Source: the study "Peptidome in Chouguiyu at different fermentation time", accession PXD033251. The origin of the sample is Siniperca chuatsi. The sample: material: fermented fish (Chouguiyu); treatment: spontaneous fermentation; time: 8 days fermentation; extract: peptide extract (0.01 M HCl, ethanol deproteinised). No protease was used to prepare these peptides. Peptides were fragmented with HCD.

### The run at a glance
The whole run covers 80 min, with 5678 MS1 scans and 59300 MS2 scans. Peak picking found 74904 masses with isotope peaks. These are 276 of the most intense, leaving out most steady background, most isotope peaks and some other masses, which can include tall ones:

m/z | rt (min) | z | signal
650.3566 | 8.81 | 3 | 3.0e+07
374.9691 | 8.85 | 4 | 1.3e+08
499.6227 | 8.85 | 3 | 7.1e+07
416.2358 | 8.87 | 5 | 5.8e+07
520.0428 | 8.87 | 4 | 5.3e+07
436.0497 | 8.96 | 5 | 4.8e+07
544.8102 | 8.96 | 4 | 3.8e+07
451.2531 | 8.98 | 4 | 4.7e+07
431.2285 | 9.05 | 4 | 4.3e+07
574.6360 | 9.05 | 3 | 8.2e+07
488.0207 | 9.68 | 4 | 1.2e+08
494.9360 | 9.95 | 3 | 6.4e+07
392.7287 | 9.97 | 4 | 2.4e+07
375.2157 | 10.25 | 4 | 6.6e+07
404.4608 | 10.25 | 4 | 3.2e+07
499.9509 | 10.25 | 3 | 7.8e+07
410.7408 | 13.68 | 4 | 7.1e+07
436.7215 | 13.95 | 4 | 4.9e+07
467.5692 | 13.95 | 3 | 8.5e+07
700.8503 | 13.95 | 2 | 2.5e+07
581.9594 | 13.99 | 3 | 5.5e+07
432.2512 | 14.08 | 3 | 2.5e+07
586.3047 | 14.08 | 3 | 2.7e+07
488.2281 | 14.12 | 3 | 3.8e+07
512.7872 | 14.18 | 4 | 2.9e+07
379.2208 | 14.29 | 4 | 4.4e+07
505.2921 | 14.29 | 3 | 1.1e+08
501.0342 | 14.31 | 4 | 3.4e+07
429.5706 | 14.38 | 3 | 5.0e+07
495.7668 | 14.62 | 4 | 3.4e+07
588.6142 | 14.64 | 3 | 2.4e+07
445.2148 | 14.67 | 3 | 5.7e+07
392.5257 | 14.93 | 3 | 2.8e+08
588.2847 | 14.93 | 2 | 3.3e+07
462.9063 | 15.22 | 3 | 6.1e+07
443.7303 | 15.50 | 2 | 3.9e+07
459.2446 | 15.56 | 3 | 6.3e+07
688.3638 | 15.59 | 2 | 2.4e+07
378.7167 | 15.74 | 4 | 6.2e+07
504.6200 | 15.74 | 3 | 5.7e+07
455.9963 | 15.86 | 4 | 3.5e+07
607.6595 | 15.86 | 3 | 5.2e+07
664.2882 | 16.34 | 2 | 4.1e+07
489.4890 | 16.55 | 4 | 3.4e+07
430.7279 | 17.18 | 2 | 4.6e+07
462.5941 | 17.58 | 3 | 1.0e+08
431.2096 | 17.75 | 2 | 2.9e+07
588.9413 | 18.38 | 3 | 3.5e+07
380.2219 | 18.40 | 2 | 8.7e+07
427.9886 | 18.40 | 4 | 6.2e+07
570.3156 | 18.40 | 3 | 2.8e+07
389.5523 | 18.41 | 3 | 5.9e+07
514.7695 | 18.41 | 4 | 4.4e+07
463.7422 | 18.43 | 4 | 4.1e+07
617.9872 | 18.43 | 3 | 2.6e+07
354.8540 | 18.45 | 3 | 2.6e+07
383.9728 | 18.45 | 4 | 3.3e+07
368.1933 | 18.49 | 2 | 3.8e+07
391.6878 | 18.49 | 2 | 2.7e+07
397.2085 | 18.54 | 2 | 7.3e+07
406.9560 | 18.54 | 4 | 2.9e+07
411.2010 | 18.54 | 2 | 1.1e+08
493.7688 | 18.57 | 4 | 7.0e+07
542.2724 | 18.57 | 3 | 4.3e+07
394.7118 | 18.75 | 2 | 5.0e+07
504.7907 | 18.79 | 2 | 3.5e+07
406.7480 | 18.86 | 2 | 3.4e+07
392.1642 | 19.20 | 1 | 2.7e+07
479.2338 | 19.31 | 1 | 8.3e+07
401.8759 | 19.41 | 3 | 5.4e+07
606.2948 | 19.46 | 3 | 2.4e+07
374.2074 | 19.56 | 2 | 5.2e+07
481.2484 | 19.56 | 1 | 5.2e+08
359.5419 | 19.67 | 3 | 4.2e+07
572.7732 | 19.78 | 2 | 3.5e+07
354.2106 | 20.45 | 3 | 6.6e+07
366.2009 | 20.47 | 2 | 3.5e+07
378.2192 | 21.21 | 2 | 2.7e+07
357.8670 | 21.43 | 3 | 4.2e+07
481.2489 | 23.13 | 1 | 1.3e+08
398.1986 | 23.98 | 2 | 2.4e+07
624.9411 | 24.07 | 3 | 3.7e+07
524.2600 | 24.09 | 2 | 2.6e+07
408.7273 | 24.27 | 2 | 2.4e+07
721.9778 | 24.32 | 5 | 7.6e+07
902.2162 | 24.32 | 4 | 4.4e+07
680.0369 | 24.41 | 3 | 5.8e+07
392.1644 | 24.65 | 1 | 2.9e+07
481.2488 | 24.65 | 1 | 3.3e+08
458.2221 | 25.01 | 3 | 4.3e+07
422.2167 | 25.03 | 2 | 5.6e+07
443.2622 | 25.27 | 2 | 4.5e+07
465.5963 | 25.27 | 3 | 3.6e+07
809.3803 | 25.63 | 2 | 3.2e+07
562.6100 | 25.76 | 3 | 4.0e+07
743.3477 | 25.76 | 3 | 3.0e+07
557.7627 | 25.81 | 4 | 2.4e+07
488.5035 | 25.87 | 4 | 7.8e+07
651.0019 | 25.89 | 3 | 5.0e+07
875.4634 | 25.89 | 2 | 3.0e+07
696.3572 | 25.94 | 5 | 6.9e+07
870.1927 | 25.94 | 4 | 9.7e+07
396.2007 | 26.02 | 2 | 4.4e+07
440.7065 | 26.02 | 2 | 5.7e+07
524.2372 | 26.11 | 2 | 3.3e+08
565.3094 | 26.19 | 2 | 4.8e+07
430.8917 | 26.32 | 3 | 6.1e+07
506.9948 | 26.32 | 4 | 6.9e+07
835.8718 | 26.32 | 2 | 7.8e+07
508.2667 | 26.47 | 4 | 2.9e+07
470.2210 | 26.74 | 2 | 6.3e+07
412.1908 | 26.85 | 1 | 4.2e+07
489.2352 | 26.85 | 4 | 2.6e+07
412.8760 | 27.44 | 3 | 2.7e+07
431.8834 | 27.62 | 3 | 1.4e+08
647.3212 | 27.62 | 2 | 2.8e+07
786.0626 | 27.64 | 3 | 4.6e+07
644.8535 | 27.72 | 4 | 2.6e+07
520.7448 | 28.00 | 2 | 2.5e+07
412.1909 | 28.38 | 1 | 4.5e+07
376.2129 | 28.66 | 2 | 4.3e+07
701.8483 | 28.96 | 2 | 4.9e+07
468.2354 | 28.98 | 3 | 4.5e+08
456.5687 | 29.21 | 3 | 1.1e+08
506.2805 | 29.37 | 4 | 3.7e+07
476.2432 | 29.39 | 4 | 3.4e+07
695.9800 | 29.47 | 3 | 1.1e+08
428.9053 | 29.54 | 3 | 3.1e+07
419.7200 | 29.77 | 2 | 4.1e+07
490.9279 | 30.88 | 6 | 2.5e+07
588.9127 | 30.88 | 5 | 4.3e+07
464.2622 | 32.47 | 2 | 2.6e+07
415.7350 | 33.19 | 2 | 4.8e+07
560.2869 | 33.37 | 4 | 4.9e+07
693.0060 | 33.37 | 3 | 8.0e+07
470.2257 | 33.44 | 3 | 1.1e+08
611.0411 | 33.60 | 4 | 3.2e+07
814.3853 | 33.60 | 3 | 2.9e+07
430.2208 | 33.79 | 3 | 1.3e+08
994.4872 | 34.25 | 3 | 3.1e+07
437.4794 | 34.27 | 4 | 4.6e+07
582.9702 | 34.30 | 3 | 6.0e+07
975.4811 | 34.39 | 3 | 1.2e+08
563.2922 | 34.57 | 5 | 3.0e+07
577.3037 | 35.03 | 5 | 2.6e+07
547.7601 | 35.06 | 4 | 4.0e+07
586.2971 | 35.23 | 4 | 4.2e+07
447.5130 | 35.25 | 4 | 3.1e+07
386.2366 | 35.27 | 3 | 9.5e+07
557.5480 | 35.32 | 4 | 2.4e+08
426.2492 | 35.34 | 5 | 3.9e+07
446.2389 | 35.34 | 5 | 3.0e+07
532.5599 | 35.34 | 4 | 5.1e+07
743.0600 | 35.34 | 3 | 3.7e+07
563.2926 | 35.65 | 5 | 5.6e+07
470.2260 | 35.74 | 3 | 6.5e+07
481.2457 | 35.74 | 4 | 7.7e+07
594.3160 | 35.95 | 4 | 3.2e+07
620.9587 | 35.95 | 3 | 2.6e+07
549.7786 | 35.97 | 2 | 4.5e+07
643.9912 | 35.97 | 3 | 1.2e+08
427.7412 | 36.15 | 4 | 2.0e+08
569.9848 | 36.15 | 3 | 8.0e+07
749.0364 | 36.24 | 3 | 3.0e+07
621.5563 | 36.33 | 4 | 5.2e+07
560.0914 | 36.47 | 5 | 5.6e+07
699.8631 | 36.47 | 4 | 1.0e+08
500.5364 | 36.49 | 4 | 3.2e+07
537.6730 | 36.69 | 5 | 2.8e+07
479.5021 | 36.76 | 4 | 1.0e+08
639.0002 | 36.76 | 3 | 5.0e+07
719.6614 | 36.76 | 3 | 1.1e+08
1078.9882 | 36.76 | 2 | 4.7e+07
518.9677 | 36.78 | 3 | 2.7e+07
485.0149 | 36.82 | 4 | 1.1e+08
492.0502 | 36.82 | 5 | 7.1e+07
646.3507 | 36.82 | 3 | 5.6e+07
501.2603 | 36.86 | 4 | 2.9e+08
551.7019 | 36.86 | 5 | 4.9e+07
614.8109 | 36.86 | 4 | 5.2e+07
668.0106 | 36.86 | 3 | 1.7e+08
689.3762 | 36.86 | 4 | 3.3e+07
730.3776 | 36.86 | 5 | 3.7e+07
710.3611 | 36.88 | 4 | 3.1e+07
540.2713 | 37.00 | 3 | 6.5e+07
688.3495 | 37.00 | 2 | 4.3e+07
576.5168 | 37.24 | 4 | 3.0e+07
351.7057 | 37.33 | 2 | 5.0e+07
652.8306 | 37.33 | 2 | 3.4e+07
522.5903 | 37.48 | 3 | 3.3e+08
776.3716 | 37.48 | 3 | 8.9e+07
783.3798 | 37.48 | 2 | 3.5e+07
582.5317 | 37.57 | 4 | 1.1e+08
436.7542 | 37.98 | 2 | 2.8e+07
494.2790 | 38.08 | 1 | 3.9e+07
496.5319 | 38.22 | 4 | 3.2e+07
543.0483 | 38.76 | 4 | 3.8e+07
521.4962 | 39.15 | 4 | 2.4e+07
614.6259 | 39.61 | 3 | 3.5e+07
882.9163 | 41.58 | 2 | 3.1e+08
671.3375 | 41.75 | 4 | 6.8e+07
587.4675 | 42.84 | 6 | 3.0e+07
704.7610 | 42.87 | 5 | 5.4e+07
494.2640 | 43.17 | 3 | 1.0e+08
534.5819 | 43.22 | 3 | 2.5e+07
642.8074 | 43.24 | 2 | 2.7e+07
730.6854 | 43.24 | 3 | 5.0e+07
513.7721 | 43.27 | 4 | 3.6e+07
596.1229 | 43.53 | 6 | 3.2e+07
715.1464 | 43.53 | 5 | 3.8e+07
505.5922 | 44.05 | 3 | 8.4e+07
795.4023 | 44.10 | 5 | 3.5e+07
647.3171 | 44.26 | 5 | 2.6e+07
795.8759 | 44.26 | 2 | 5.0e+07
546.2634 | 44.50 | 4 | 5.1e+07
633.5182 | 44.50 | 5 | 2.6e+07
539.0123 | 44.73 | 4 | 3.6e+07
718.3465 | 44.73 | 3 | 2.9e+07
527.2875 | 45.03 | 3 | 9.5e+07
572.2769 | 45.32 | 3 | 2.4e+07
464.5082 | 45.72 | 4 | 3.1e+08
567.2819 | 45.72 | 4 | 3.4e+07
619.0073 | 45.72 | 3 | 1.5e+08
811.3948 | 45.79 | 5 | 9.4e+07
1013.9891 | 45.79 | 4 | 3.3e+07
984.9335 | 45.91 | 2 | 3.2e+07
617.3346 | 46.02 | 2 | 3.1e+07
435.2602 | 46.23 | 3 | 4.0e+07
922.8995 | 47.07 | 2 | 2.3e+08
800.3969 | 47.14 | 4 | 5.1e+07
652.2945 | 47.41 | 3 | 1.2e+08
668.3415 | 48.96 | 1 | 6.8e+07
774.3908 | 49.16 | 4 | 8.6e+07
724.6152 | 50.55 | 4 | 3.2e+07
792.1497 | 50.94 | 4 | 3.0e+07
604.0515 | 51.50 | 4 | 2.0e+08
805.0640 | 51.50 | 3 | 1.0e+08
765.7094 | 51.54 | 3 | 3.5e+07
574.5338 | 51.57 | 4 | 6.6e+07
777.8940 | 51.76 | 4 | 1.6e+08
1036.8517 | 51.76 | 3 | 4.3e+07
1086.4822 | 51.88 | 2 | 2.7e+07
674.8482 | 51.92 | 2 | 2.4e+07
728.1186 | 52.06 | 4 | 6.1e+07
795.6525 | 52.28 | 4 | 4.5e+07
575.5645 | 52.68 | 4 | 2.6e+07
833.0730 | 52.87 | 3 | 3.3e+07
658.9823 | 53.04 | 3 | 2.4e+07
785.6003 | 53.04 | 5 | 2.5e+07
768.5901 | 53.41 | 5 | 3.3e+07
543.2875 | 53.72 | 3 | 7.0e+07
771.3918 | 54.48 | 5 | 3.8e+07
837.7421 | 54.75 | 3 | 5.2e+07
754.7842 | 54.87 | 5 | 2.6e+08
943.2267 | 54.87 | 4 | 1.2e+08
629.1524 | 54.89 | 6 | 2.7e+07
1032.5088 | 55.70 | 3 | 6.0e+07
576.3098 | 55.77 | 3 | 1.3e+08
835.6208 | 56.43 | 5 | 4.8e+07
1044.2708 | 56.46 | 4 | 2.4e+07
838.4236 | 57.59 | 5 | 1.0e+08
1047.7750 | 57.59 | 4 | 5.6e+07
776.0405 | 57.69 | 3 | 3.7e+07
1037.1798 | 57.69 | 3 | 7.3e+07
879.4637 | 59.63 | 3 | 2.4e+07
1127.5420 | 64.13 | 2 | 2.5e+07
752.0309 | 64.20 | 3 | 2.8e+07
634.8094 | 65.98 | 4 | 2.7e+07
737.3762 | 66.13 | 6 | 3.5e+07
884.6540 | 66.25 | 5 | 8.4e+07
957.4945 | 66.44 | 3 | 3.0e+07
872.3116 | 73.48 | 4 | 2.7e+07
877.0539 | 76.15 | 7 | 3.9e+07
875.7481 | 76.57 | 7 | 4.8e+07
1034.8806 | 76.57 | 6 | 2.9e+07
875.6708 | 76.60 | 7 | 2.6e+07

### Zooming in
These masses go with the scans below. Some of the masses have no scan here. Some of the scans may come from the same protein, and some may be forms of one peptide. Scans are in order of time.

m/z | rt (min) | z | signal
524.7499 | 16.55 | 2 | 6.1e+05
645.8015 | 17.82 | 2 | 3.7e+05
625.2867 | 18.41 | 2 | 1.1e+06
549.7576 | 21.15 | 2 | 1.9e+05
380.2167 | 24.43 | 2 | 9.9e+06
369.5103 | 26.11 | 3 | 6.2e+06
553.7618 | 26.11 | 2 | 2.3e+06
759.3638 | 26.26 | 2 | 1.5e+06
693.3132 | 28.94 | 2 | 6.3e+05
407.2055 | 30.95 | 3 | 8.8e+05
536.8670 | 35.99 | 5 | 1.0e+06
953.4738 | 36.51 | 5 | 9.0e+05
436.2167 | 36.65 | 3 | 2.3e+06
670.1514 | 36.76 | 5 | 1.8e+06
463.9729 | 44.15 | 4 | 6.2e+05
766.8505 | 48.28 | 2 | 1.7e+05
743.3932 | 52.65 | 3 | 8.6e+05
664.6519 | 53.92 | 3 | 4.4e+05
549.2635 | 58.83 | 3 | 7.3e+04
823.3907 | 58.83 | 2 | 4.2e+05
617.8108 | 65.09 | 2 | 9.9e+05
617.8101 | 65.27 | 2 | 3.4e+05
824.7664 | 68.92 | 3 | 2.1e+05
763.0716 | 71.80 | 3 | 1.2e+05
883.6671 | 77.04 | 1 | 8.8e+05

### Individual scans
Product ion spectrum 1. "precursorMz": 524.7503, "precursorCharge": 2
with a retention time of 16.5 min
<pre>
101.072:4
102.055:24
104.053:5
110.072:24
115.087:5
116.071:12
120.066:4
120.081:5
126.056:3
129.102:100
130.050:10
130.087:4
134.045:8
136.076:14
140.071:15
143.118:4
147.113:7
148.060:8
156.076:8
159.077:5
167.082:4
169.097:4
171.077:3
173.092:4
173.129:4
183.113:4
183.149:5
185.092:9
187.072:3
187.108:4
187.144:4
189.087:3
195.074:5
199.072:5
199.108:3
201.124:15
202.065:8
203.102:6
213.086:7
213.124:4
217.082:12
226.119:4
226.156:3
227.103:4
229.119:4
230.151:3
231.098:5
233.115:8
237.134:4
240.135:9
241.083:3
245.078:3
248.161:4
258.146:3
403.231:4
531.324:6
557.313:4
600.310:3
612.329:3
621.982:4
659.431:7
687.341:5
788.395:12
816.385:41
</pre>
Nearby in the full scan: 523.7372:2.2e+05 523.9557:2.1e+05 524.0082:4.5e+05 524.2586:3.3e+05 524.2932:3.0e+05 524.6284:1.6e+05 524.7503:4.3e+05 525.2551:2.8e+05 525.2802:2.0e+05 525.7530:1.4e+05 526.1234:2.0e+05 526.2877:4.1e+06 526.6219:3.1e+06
Proposed peptides:
#1 ADRLGSSEVD, high, 90%
Assignments: imm E (102.055); y1 (134.045); a2 (159.077); b2 (187.072); y2 (233.115); b6 (600.310); b7 (687.341); a8 (788.395); b8 (816.385)

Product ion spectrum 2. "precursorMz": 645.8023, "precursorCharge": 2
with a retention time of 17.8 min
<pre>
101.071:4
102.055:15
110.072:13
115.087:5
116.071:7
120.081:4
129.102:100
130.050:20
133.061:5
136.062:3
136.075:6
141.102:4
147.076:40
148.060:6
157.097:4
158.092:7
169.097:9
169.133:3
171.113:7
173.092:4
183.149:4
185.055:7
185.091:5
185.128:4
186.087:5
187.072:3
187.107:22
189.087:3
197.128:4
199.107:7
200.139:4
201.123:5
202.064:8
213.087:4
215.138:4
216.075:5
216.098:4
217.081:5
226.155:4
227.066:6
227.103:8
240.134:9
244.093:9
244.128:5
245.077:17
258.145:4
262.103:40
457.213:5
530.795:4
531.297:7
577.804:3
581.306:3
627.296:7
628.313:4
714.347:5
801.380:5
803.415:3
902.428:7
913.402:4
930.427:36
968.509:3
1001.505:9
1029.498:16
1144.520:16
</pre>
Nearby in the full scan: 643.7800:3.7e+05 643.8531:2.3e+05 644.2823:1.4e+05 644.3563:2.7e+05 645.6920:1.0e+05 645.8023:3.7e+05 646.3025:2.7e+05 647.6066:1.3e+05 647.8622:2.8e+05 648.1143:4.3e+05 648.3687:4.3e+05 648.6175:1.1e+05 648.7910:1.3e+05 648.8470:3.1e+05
Proposed peptides:
#1 NADRLGSSEVDQ, very high, 99%
Assignments: imm Q (101.071); imm E (102.055); y1-17 (130.050); y1 (147.076); a2 (158.092); b2 (186.087); int LGS-18 (240.134); y2-18 (244.093); y2-17 (245.077); int LGS (258.145); y2 (262.103); b4 (457.213); b7 (714.347); b8 (801.380); a9 (902.428); b9-17 (913.402); b9 (930.427); a10 (1001.505); b10 (1029.498); b11 (1144.520)

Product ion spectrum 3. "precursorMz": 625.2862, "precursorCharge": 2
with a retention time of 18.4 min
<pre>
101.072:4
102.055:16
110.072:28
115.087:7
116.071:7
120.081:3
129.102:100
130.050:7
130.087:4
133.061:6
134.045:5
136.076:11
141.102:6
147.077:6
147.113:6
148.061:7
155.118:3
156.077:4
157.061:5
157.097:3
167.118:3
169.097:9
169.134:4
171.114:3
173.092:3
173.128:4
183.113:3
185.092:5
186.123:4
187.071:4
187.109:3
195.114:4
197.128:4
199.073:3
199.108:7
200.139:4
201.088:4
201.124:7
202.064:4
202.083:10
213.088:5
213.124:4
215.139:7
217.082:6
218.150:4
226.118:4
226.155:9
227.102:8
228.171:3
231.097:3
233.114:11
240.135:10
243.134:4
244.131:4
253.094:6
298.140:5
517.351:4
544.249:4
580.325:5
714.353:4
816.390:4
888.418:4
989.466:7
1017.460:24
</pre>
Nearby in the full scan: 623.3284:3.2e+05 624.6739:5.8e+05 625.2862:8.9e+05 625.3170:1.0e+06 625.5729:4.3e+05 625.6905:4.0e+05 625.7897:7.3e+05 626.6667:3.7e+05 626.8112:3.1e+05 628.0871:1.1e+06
Compared with scan 1, this peptide measures about 201.07 Da heavier. Recurring here: scan 1's y1 and y2. Moved by the same mass: scan 1's b7 to 888.418 (b9 here), b8 to 1017.460 (b10 here).
Proposed peptides:
#1 SNADRLGSSEVD, high, 90%
Assignments: imm E (102.055); y1 (134.045); b2 (202.083); y2 (233.114); b5 (544.249); b7 (714.353); b9 (888.418); a10 (989.466); b10 (1017.460)

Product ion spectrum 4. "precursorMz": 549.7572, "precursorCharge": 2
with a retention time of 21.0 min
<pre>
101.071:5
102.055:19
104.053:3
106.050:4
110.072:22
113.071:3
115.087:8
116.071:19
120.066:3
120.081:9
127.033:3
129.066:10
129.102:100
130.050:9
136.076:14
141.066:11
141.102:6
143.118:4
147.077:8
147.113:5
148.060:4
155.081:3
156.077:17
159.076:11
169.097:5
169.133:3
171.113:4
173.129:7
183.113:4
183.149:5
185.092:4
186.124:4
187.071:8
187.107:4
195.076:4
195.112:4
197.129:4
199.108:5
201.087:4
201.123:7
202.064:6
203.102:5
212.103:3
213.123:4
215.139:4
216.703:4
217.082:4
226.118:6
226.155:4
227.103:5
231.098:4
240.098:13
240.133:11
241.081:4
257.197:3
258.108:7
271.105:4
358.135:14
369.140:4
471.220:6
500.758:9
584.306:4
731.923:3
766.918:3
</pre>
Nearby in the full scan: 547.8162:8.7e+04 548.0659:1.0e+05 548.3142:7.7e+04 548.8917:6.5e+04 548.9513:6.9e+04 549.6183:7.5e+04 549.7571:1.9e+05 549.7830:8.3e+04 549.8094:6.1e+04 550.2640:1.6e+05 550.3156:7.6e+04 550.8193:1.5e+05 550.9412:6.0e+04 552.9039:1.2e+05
Proposed peptides:
#1 EQEQLISDH, very high, 99%
Assignments: imm Q (101.071); a1 (102.055); imm H (110.072); y1 (156.077); b2-18 (240.098); b2-17 (241.081); b2 (258.108); y2 (271.105); y3 (358.135); b3-18 (369.140); y4 (471.220); y5 (584.306)

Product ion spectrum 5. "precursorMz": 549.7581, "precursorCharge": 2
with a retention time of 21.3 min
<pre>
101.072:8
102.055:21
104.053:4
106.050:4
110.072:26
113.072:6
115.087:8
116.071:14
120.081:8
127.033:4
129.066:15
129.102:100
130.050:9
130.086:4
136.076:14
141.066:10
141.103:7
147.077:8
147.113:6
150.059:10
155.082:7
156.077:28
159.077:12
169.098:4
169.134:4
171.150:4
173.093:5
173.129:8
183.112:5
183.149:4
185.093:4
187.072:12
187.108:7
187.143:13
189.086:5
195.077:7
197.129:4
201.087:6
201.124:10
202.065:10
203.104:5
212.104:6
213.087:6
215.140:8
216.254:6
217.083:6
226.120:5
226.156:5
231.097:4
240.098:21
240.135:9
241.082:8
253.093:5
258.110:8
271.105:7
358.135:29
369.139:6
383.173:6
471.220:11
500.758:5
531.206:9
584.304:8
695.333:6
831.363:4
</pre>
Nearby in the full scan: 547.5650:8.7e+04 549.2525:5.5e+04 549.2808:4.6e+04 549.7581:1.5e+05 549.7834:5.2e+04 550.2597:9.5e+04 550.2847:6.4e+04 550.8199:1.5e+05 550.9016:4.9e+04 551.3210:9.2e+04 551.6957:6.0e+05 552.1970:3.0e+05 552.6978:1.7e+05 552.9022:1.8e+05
Same precursor as scan 4 and at about the same time. Recurring here: that scan's b2, y1, y2, y3, y4 and y5.
Proposed peptides:
#1 EQEQLISDH, very high, 99%
Assignments: imm Q (101.072); a1 (102.055); imm H (110.072); y1 (156.077); b2-18 (240.098); b2-17 (241.082); y2-18 (253.093); b2 (258.110); y2 (271.105); y3 (358.135); b3-18 (369.139); y4 (471.220); y5 (584.304); y6-17 (695.333)

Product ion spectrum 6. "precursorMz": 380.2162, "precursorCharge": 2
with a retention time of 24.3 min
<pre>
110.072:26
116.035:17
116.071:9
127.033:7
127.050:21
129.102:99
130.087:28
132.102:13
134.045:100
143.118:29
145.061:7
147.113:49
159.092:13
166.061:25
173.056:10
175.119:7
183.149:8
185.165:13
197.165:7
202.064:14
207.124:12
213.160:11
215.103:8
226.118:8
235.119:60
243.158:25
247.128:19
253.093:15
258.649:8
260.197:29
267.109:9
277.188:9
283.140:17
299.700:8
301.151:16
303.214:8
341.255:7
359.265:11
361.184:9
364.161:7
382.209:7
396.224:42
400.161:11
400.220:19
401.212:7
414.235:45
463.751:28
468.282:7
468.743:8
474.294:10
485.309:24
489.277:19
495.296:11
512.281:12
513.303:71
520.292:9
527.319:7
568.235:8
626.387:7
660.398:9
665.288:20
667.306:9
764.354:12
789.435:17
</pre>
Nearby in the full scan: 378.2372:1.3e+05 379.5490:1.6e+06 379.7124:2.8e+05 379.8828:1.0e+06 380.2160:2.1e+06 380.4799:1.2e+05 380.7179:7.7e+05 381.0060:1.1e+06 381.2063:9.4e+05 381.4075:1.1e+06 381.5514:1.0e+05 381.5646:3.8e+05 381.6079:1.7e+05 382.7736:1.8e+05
Proposed peptides:
#1 GDKLVID, high, 85%
#2 other, very low, 15%
Assignments: y1-18 (116.035); y1 (134.045); a2 (145.061); b2 (173.056); y2 (247.128); b3-18 (283.140); b3 (301.151); int KLV (341.255); b4-18 (396.224); b4 (414.235); a5 (485.309); b5-18 (495.296); b5 (513.303); b6 (626.387)

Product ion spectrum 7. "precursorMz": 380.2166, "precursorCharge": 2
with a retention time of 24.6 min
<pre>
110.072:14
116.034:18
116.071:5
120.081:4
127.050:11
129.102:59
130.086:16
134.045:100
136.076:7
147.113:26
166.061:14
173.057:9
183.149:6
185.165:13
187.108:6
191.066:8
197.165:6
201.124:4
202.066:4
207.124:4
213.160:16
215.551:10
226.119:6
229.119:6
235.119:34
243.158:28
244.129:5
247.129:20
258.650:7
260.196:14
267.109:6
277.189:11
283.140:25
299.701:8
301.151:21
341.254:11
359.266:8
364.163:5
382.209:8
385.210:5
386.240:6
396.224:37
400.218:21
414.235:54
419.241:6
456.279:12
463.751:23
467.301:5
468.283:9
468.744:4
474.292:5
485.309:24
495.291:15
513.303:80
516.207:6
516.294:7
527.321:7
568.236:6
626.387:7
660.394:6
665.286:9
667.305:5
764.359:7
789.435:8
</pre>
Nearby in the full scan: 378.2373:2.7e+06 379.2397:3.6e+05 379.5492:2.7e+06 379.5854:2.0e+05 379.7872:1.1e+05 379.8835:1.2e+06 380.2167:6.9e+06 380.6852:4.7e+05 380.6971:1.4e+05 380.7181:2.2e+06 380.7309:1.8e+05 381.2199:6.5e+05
Proposed peptides:
#1 SVGGVLDI, low, 50%
#2 GKDVILD, low, 40%
#3 GDKLVID, very low, 5%
Assignments, taking the likeliest candidate: b2 (187.108); b3-18 (226.119); y2-18 (229.119); b3 (244.129); y2 (247.129); b4-18 (283.140); b4 (301.151); b5-18 (382.209); int GVLD (385.210); b5 (400.218); a6 (485.309); b6-18 (495.291); b6 (513.303)

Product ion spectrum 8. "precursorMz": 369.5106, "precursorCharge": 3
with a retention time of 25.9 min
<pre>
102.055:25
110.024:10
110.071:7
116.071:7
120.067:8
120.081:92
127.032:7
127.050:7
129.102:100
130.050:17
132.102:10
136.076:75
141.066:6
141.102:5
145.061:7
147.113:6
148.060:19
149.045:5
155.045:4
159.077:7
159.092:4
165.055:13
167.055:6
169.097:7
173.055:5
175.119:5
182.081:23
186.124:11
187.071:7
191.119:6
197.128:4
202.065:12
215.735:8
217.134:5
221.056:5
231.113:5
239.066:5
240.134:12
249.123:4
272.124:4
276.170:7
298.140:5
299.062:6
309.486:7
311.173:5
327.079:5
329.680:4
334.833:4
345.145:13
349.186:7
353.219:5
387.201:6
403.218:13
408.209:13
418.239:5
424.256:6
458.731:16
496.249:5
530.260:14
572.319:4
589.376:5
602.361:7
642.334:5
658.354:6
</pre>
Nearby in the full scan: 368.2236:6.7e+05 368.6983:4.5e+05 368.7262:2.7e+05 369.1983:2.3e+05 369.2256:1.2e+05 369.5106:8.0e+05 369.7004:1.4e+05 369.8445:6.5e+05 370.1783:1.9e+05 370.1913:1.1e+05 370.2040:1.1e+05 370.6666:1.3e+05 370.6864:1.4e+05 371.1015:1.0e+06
Proposed peptides:
#1 DGEFKGKYY, very high, 99%
Assignments: imm E (102.055); imm F (120.081); imm Y (136.076); a2 (145.061); b2-18 (155.045); b2 (173.055); y1 (182.081); y5^2 (329.680); y2 (345.145); int GKY (349.186); y6^2 (403.218); y7-18^2 (458.731); y8^2 (496.249); y4 (530.260); y5 (658.354)

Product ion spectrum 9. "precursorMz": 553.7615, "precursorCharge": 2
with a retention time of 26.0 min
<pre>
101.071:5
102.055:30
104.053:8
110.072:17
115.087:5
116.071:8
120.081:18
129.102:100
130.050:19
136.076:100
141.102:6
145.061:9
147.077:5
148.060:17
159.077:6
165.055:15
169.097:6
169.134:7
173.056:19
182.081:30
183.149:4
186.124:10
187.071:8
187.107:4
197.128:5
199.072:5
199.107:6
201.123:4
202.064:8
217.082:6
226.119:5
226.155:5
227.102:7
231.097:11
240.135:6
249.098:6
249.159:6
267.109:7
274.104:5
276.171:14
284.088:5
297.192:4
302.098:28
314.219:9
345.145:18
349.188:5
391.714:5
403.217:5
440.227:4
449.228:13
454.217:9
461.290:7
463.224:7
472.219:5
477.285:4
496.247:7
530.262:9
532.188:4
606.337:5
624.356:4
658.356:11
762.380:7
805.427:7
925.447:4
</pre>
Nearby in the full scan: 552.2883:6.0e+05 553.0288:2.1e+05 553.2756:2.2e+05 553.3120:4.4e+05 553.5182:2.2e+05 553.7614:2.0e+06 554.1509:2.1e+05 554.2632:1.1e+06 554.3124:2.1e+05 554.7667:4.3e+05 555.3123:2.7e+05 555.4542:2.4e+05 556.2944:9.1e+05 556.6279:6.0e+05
Same neutral mass as scan 8, in a different charge state and at about the same time. Shared peaks include that scan's b2, y1, y2, y4, y5, y6^2 and y8^2.
Proposed peptides:
#1 DGEFKGKYY, very high, 99%
Assignments: imm E (102.055); imm F (120.081); imm Y (136.076); a2 (145.061); b2 (173.056); y1 (182.081); a3 (274.104); b3-18 (284.088); b3 (302.098); int KGK (314.219); y2 (345.145); int GKY (349.188); y6^2 (403.217); b8-18^2 (454.217); int FKGK (461.290); b8^2 (463.224); int KGKY (477.285); y8^2 (496.247); y4 (530.262); y5 (658.356); b7 (762.380); y6 (805.427); b8 (925.447)

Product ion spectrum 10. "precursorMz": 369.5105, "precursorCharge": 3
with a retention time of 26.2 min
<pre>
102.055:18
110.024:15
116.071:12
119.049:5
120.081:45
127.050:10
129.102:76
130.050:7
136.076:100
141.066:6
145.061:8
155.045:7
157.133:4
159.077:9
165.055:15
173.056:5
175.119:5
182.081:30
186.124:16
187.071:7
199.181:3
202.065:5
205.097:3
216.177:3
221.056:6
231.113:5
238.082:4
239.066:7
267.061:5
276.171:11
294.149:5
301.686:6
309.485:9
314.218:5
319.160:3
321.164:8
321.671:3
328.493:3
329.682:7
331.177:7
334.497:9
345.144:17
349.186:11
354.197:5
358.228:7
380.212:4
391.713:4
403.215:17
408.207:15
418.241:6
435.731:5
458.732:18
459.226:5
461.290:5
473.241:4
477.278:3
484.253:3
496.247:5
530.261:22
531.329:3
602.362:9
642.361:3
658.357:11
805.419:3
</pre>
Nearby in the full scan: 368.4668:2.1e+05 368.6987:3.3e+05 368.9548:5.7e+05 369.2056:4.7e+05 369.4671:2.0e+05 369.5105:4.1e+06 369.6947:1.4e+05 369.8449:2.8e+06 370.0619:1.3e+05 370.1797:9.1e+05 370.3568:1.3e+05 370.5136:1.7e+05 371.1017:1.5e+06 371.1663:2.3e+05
The same precursor as scan 8 and at about the same time. Recurring here: scan 8's b2, y1, y2, y4, y5, y5^2, y6^2 and y8^2.
Proposed peptides:
#1 DGEFKGKYY, very high, 99%
Assignments: imm E (102.055); imm F (120.081); imm Y (136.076); a2 (145.061); b2-18 (155.045); int GE-28 (159.077); b2 (173.056); y1 (182.081); int KG (186.124); int GE (187.071); int FK (276.171); int KGK (314.218); y5^2 (329.682); y2 (345.144); int GKY (349.186); y6^2 (403.215); y7-18^2 (458.732); y7-17^2 (459.226); int FKGK (461.290); y3 (473.241); y8^2 (496.247); y4 (530.261); y5 (658.357); y6 (805.419)

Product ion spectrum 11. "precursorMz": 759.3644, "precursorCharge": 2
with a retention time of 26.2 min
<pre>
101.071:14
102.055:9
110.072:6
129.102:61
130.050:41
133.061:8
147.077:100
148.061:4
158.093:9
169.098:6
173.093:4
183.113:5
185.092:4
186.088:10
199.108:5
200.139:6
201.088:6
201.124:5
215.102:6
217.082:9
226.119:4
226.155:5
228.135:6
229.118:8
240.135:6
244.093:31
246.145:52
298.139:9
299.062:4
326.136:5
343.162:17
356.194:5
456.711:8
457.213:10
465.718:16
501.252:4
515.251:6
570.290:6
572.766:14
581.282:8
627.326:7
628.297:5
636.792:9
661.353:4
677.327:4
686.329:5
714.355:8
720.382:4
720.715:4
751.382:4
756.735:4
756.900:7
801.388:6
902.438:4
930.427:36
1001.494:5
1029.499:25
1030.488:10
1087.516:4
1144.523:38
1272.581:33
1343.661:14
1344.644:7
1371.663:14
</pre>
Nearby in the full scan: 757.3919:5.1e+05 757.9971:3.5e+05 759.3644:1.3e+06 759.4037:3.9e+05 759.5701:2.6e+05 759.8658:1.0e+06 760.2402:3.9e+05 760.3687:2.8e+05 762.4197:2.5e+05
Compared with scan 2, the neutral mass is about 227.12 Da heavier. Recurring here: that scan's b2, b4, b7, b8, b9, b10, b11 and y1.
Proposed peptides:
#1 NADRLGSSEVDQVQ, very high, 99%
Assignments: imm Q (101.071); imm E (102.055); y1-17 (130.050); y1 (147.077); a2 (158.093); b2 (186.088); int VD (215.102); int SE (217.082); y2-18 (228.135); y2-17 (229.118); int DQ (244.093); y2 (246.145); int VDQ (343.162); y3-18 (356.194); b9-18^2 (456.711); b4 (457.213); b9^2 (465.718); b10^2 (515.251); b11^2 (572.766); b6 (627.326); b12^2 (636.792); b13-18^2 (677.327); b13^2 (686.329); b7 (714.355); b8 (801.388); a9 (902.438); b9 (930.427); b10 (1029.499); b11 (1144.523); b12 (1272.581); a13 (1343.661); b13 (1371.663)

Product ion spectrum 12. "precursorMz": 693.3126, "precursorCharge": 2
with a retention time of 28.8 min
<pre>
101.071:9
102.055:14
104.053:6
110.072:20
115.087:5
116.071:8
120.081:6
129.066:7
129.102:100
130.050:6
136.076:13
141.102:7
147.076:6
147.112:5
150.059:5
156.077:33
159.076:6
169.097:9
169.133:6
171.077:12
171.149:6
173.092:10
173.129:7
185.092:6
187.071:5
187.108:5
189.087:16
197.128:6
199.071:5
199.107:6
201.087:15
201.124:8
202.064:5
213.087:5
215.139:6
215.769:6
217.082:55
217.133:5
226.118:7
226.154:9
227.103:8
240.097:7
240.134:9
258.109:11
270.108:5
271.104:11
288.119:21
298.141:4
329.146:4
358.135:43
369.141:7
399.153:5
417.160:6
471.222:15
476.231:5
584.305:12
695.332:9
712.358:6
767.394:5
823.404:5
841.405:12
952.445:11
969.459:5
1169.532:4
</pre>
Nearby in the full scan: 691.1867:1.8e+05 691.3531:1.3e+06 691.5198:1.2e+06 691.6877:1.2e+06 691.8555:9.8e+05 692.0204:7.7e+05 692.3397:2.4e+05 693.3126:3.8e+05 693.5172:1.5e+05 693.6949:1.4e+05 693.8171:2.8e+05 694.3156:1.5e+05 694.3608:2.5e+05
Relative to scan 5, the neutral mass is about 287.11 Da heavier. Recurring here: scan 5's y1, y2, y3, y4 and y5.
Proposed peptides:
#1 TDAEQEQLISDH, very high, 99%
Assignments: imm Q (101.071); imm E (102.055); imm H (110.072); y1 (156.077); int DA-28 (159.076); int AE-28 (173.092); int IS-28 (173.129); int DA (187.071); a2 (189.087); b2-18 (199.071); int AE (201.087); int IS (201.124); b2 (217.082); int EQ-18 (240.097); int EQ (258.109); b3-18 (270.108); y2 (271.104); b3 (288.119); int AEQ (329.146); y3 (358.135); b4-18 (399.153); b4 (417.160); y4 (471.222); y8-18^2 (476.231); y5 (584.305); y6-17 (695.332); y6 (712.358); y7-18 (823.404); y7 (841.405); y8-17 (952.445); y8 (969.459); y10 (1169.532)

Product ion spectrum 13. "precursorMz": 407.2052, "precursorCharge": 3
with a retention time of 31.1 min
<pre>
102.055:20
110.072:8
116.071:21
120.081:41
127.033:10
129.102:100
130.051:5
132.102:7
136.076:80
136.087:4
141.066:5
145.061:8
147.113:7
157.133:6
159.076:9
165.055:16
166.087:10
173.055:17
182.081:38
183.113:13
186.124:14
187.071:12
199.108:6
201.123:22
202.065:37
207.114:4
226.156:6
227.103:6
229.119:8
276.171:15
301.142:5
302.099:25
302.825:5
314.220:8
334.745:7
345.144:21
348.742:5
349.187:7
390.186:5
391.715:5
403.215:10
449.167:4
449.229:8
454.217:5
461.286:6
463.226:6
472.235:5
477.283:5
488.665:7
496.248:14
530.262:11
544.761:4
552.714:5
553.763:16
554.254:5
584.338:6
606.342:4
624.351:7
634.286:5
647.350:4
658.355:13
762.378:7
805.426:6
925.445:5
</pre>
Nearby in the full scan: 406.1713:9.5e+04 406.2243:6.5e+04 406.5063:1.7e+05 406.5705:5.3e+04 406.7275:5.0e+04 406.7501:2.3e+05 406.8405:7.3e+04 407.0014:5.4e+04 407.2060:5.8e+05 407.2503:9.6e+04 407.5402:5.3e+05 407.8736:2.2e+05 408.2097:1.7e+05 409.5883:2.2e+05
Against scan 8, the neutral mass is about 113.08 Da heavier. The peaks in common include scan 8's y1, y2, y4, y5, y6^2 and y8^2.
Proposed peptides:
#1 LDGEFKGKYY, very high, 99%
Assignments: imm E (102.055); imm F (120.081); imm Y (136.076); y1 (182.081); a2 (201.123); b2 (229.119); int DGE (302.099); int KGK (314.220); y2 (345.144); int GKY (349.187); y6^2 (403.215); int DGEF (449.167); int FKGK (461.286); int KGKY (477.283); y8^2 (496.248); y4 (530.262); y9-18^2 (544.761); y9^2 (553.763); y5 (658.355); y6 (805.426)

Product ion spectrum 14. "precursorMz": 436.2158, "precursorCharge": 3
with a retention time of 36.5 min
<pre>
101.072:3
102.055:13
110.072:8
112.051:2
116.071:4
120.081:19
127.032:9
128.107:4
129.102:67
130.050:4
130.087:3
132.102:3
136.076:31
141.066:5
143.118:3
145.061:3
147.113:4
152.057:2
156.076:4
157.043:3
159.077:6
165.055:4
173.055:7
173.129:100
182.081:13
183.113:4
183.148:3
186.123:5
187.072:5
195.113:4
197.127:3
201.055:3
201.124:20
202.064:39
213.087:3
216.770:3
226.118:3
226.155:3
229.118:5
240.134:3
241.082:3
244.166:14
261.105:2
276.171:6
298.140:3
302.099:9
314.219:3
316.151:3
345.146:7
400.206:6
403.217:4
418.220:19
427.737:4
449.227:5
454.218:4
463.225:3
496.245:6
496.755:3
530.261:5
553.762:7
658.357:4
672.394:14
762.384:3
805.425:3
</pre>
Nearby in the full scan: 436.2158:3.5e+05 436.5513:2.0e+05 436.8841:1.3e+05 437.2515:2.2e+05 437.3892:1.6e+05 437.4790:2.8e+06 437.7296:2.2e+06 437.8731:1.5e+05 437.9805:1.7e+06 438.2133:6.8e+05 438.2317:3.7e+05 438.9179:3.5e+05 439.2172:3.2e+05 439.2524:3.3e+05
Relative to scan 13, this peptide measures about 87.03 Da heavier. Recurring here: scan 13's y1, y2, y4, y5, y6, y6^2, y8^2 and y9^2. Shifted by that mass: scan 13's b2 to 316.151 (b3 here).
Proposed peptides:
#1 SLDGEFKGKYY, very high, 99%
Assignments: imm E (102.055); imm F (120.081); imm Y (136.076); int DG-28 (145.061); int GE-28 (159.077); int DG (173.055); a2 (173.129); y1 (182.081); b2-18 (183.113); int KG (186.123); int GE (187.072); b2 (201.124); int LD (229.118); int FK (276.171); b3-18 (298.140); int DGE (302.099); int KGK (314.219); b3 (316.151); y2 (345.146); y6^2 (403.217); y8^2 (496.245); y4 (530.261); y9^2 (553.762); y5 (658.357); y6 (805.425)

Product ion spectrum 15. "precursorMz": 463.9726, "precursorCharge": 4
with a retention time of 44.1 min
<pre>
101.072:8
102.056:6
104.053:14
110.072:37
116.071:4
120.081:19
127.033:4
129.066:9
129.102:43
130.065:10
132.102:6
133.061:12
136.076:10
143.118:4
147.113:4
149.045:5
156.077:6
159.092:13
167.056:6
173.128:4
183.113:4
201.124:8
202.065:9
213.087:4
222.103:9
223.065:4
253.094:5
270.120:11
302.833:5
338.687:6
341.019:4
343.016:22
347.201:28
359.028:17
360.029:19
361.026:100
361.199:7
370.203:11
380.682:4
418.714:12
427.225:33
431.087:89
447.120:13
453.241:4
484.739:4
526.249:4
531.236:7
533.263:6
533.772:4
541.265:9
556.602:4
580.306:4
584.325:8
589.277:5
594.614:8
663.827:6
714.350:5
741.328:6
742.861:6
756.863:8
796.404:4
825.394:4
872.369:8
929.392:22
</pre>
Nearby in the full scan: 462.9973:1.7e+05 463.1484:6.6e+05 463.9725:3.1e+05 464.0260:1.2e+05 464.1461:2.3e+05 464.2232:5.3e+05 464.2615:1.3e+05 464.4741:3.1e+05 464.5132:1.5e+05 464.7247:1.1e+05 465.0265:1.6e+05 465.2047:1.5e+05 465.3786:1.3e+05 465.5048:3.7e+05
Proposed peptides:
#1 AGMARDWPDARGIWHN, high, 90%
Assignments: a2 (101.072); imm M (104.053); imm H (110.072); b2 (129.066); y1 (133.061); imm W (159.092); y2-17 (253.094); y2 (270.120); y7-17^2 (418.714); y7^2 (427.225); y8^2 (484.739); y9^2 (533.263); y15^3 (594.614)

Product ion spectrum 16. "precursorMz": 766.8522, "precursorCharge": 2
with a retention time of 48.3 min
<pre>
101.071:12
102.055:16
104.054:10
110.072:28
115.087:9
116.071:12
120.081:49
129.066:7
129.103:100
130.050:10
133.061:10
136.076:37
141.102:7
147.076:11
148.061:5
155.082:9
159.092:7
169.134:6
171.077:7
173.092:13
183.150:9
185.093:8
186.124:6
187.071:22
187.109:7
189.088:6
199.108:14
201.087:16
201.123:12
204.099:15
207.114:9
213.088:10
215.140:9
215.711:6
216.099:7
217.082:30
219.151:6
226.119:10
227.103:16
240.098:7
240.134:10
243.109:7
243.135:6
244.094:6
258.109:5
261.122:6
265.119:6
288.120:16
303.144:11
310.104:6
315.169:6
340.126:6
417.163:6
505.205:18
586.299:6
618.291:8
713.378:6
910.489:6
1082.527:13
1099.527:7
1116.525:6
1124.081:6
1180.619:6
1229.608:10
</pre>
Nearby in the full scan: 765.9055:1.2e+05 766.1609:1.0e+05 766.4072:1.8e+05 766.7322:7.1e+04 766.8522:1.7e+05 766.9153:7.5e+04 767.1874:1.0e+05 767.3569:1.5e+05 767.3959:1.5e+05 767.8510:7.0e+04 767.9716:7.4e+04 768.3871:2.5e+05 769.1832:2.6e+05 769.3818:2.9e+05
Against scan 12, the neutral mass is about 147.08 Da heavier. The peaks in common include scan 12's b2, b3 and b4. Moved by the same mass: scan 12's y3 to 505.205 (y4 here), y4 to 618.291 (y5 here), y8 to 1116.525 (y9 here).
Proposed peptides:
#1 TDAEQEQLISDHF, very high, 99%
Assignments: imm Q (101.071); imm E (102.055); imm H (110.072); imm F (120.081); a2 (189.088); b2 (217.082); b3 (288.120); y2 (303.144); int SDH (340.126); b4 (417.163); y4 (505.205); y5 (618.291); y9 (1116.525)

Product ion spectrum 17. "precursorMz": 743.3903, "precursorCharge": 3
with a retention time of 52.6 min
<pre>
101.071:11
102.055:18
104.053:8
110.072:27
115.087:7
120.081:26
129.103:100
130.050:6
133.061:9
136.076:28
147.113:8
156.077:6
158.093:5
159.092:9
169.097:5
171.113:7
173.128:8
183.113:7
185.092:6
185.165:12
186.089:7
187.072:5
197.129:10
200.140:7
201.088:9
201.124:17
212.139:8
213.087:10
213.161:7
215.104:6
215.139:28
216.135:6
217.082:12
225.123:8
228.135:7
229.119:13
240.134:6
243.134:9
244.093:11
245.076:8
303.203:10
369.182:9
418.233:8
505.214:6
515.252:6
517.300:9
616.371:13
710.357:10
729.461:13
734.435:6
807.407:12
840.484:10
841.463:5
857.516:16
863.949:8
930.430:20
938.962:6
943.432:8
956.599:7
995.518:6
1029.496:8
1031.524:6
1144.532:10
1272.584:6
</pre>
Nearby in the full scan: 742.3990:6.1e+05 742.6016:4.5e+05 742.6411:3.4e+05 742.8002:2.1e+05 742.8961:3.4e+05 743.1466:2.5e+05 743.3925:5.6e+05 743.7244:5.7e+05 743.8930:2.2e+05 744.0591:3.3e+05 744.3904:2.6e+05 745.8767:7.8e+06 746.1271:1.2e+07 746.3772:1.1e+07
Relative to scan 11, this peptide measures about 710.43 Da heavier. The peaks in common include scan 11's b2, b9, b10, b10^2, b11 and b12. Shifted by that mass: that scan's y1 to 857.516 (y8 here).
Proposed peptides:
#1 NADRLGSSEVDQVQLVVDGVK, very high, 99%
Assignments: imm Q (101.071); imm E (102.055); y1-18 (129.103); y1 (147.113); a2 (158.093); b2 (186.089); y3 (303.203); y4 (418.233); b10^2 (515.252); y5 (517.300); y6 (616.371); y7 (729.461); y8-17 (840.484); y8 (857.516); b9 (930.430); b10 (1029.496); b11 (1144.532); b12 (1272.584)

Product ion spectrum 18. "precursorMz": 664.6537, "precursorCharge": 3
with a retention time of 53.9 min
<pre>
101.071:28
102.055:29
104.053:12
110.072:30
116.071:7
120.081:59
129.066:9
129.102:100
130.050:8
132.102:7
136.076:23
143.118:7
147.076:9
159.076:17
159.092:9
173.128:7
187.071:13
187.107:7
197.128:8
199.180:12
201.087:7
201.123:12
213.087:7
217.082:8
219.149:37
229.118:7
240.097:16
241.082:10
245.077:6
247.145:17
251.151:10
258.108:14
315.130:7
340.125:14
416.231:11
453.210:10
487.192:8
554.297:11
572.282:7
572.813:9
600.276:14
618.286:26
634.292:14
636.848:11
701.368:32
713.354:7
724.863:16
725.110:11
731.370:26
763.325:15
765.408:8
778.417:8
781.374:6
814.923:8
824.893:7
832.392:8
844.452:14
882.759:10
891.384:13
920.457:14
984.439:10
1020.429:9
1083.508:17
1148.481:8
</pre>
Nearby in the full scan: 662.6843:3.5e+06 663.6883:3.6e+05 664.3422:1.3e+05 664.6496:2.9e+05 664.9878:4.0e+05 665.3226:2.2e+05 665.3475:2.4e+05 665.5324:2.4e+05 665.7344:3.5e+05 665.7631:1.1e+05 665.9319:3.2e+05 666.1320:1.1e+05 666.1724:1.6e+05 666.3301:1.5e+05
Proposed peptides:
#1 KSMTDAEQEQLISDHFL, very high, 99%
Assignments: imm Q (101.071); imm E (102.055); imm M (104.053); imm H (110.072); imm F (120.081); y1 (132.102); int SDH (340.125); y3 (416.231); int ISDH (453.210); int SDHF (487.192); y5-18 (600.276); y5 (618.286); b6 (634.292); y6-18 (713.354); y6 (731.370); b7 (763.325); y7 (844.452); b8 (891.384); b9 (1020.429); b10 (1148.481)

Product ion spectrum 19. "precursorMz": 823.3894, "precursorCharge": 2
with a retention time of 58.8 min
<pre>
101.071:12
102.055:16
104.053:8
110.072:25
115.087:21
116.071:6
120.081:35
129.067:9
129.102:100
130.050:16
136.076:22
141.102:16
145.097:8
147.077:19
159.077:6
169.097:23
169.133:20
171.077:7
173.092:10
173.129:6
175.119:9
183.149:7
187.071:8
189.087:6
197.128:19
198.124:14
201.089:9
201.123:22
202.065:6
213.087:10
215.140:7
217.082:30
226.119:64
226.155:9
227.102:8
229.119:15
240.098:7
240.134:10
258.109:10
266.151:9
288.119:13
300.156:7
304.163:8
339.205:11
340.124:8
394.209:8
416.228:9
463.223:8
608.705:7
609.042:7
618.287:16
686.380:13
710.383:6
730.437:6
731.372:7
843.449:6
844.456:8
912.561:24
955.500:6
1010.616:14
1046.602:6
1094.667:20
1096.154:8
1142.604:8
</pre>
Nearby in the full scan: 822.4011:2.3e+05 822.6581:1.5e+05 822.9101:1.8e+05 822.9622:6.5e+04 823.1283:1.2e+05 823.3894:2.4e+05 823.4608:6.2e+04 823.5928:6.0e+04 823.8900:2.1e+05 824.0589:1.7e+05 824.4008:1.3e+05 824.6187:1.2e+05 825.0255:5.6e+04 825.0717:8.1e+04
Against scan 16, the neutral mass is about 113.07 Da heavier. The peaks in common include that scan's b2 and b3. Moved by the same mass: scan 16's y2 to 416.228 (y3 here), y4 to 618.287 (y5 here), y5 to 731.372 (y6 here).
Proposed peptides:
#1 TDAEQEQLISDHFL, high, 90%
Assignments: imm Q (101.071); imm E (102.055); imm H (110.072); imm F (120.081); a2 (189.087); b2 (217.082); b3 (288.119); y3 (416.228); y5 (618.287); y6 (731.372); y7 (844.456)

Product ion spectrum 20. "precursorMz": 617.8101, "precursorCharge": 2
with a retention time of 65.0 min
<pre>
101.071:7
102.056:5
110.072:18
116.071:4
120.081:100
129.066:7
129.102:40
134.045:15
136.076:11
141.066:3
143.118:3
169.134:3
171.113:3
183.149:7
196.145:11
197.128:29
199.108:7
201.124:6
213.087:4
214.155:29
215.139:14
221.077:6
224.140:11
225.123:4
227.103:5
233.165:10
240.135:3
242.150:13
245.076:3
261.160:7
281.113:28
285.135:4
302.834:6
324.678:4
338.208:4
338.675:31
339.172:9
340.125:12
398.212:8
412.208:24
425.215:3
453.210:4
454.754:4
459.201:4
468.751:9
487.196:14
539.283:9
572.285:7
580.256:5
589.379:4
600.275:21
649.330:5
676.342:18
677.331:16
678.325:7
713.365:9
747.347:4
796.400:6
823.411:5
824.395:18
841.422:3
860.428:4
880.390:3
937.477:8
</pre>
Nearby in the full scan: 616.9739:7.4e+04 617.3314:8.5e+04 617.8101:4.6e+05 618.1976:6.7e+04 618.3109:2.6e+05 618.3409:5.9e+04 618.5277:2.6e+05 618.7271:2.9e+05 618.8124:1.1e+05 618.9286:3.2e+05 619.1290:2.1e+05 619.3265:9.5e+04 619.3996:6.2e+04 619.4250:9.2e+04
Proposed peptides:
#1 QLISDHFLFD, very high, 99%
Assignments: a1 (101.071); imm H (110.072); imm F (120.081); y1 (134.045); int IS (201.124); a2 (214.155); b2-18 (224.140); b2-17 (225.123); int FL-28 (233.165); b2 (242.150); int FL (261.160); y2 (281.113); int HF (285.135); b3-17 (338.208); b6-18^2 (338.675); int SDH (340.125); b7-18^2 (412.208); int ISDH (453.210); b8-18^2 (468.751); int SDHF (487.196); b5-18 (539.283); b6-18 (676.342); b6-17 (677.331); y5 (678.325); b7-18 (823.411); b7-17 (824.395); b7 (841.422); y7 (880.390); b8-17 (937.477)

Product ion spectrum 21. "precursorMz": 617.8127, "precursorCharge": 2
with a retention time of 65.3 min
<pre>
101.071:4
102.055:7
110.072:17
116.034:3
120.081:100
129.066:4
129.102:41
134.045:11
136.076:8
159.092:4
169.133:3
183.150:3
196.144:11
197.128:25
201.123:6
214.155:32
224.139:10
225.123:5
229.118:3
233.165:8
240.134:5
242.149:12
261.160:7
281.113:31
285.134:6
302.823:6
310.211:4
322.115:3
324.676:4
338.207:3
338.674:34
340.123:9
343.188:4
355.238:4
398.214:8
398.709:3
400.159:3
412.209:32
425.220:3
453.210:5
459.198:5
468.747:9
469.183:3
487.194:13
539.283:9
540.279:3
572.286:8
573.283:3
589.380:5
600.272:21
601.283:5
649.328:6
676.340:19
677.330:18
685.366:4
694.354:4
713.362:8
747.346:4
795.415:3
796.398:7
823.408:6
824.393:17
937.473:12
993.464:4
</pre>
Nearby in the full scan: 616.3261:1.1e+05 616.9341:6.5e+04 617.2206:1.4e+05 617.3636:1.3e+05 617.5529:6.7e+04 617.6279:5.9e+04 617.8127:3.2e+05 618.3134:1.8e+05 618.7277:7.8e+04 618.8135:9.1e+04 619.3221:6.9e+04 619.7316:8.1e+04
Same precursor as scan 20 and at about the same time. Shared peaks include scan 20's b2, y1 and y2.
Proposed peptides:
#1 QLISDHFLFD, very high, 99%
Assignments: a1 (101.071); imm H (110.072); y1-18 (116.034); imm F (120.081); y1 (134.045); int IS (201.123); a2 (214.155); b2-18 (224.139); b2-17 (225.123); int FL-28 (233.165); b2 (242.149); int FL (261.160); y2 (281.113); int HF (285.134); int SDH-18 (322.115); b3-17 (338.207); b6-18^2 (338.674); int SDH (340.123); b3 (355.238); int DHF (400.159); b7-18^2 (412.209); int ISDH (453.210); b8-18^2 (468.747); int SDHF (487.194); b5-18 (539.283); b6-18 (676.340); b6-17 (677.330); b6 (694.354); b7-18 (823.408); b7-17 (824.393); b8-17 (937.473); y8 (993.464)

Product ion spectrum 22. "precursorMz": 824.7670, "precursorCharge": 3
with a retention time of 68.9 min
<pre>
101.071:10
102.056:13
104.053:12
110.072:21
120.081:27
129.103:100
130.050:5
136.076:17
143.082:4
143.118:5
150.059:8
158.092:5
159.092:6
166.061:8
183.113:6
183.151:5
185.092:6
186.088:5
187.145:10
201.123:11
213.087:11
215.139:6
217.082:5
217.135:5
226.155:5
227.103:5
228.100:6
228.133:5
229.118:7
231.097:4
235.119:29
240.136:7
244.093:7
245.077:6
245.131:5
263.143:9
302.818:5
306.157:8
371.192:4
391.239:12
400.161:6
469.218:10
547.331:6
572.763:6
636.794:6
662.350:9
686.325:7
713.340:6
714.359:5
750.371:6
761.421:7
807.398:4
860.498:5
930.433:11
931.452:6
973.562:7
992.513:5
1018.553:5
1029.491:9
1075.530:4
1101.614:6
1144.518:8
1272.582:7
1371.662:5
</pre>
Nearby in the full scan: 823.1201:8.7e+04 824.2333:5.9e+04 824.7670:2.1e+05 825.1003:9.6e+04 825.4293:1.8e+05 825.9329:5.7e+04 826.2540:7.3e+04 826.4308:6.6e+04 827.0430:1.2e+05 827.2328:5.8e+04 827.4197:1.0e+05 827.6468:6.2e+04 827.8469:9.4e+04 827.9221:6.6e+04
Compared with scan 17, the neutral mass is about 244.13 Da heavier. The peaks in common include scan 17's b2, b9, b10, b11 and b12. Moved by the same mass: that scan's y1 to 391.239 (y3 here), y3 to 547.331 (y5 here), y4 to 662.350 (y6 here), y5 to 761.421 (y7 here), y6 to 860.498 (y8 here).
Proposed peptides:
#1 NADRLGSSEVDQVQLVVDGVKLM, very high, 99%
Assignments: imm Q (101.071); imm E (102.056); imm M (104.053); y1 (150.059); a2 (158.092); b2 (186.088); y2-18 (245.131); y2 (263.143); int VVDG (371.192); y3 (391.239); y5 (547.331); b11^2 (572.763); b12^2 (636.794); y6 (662.350); b13^2 (686.325); b7 (714.359); b14^2 (750.371); y7 (761.421); y8 (860.498); b9 (930.433); y9 (973.562); b10 (1029.491); y10 (1101.614); b11 (1144.518); b12 (1272.582); b13 (1371.662)

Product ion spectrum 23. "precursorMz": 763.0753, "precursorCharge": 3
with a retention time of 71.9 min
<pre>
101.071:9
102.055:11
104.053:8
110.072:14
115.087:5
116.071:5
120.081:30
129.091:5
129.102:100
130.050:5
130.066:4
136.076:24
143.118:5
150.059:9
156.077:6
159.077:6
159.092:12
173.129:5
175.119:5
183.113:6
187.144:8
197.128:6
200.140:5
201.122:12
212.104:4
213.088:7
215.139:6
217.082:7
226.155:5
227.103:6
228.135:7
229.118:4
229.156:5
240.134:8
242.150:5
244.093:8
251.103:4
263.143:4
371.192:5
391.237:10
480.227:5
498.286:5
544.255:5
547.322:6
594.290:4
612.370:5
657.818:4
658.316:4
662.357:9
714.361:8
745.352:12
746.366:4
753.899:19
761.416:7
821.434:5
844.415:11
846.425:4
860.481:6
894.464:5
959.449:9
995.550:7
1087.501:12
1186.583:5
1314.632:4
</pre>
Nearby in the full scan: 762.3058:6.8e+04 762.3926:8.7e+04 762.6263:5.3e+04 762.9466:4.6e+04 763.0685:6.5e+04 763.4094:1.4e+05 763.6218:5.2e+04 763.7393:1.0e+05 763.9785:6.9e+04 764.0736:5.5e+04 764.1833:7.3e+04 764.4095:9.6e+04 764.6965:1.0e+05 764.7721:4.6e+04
Compared with scan 22, this peptide measures about 185.08 Da lighter. Shared peaks include scan 22's y1, y2, y3, y5, y6, y7 and y8. Shifted by that mass, divided by the ion's charge: scan 22's b9 to 745.352 (b7 here), b10 to 844.415 (b8 here), b11 to 959.449 (b9 here), b11^2 to 480.227 (b9^2 here), b12 to 1087.501 (b10 here).
Proposed peptides:
#1 DRLGSSEVDQVQLVVDGVKLM, very high, 99%
Assignments: imm Q (101.071); imm E (102.055); imm M (104.053); y1 (150.059); y2 (263.143); int VVDG (371.192); y3 (391.237); b9^2 (480.227); b10^2 (544.255); y5 (547.322); b12^2 (657.818); b12^2+i (658.316); y6 (662.357); b13^2 (714.361); b7 (745.352); y7 (761.416); b8 (844.415); y8 (860.481); b9 (959.449); b10 (1087.501); b11 (1186.583); b12 (1314.632)

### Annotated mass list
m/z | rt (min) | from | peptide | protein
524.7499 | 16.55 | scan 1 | ADRLGSSEVD | creatine kinase (C7ASM1)
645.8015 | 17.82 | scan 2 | NADRLGSSEVDQ | creatine kinase (C7ASM1)
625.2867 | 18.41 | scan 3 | SNADRLGSSEVD | creatine kinase (C7ASM1)
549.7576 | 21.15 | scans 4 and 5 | EQEQLISDH | creatine kinase (C7ASM1)
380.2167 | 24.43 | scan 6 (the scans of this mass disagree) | GDKLVID | -
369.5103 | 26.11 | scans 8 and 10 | DGEFKGKYY | creatine kinase (C7ASM1)
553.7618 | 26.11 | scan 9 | DGEFKGKYY | creatine kinase (C7ASM1)
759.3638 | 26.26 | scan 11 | NADRLGSSEVDQVQ | creatine kinase (C7ASM1)
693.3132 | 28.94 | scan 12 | TDAEQEQLISDH | creatine kinase (C7ASM1)
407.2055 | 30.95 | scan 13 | LDGEFKGKYY | creatine kinase (C7ASM1)
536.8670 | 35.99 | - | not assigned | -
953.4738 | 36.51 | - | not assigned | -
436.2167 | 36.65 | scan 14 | SLDGEFKGKYY | creatine kinase (C7ASM1)
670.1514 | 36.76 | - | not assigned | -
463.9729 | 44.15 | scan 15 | AGMARDWPDARGIWHN | creatine kinase (C7ASM1)
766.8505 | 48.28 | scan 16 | TDAEQEQLISDHF | creatine kinase (C7ASM1)
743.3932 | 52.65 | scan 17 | NADRLGSSEVDQVQLVVDGVK | creatine kinase (C7ASM1)
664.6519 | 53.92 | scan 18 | KSMTDAEQEQLISDHFL | creatine kinase (C7ASM1)
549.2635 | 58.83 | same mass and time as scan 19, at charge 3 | TDAEQEQLISDHFL | creatine kinase (C7ASM1)
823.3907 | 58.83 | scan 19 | TDAEQEQLISDHFL | creatine kinase (C7ASM1)
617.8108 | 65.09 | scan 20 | QLISDHFLFD | creatine kinase (C7ASM1)
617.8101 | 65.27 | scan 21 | QLISDHFLFD | creatine kinase (C7ASM1)
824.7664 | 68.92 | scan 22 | NADRLGSSEVDQVQLVVDGVKLM | creatine kinase (C7ASM1)
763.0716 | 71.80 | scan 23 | DRLGSSEVDQVQLVVDGVKLM | creatine kinase (C7ASM1)
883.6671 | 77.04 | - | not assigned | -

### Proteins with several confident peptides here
- Scans 1, 2, 3, 4, 5, 8, 9, 10, 11, 12, 13, 14, 15, 16, 17, 18, 19, 20, 21, 22 and 23: 17 peptides of creatine kinase (C7ASM1, Siniperca chuatsi). These scans cover residues 164-174, 177-195, 205-220 and 337-360 of its 381 residues. Scan 7 may belong here too.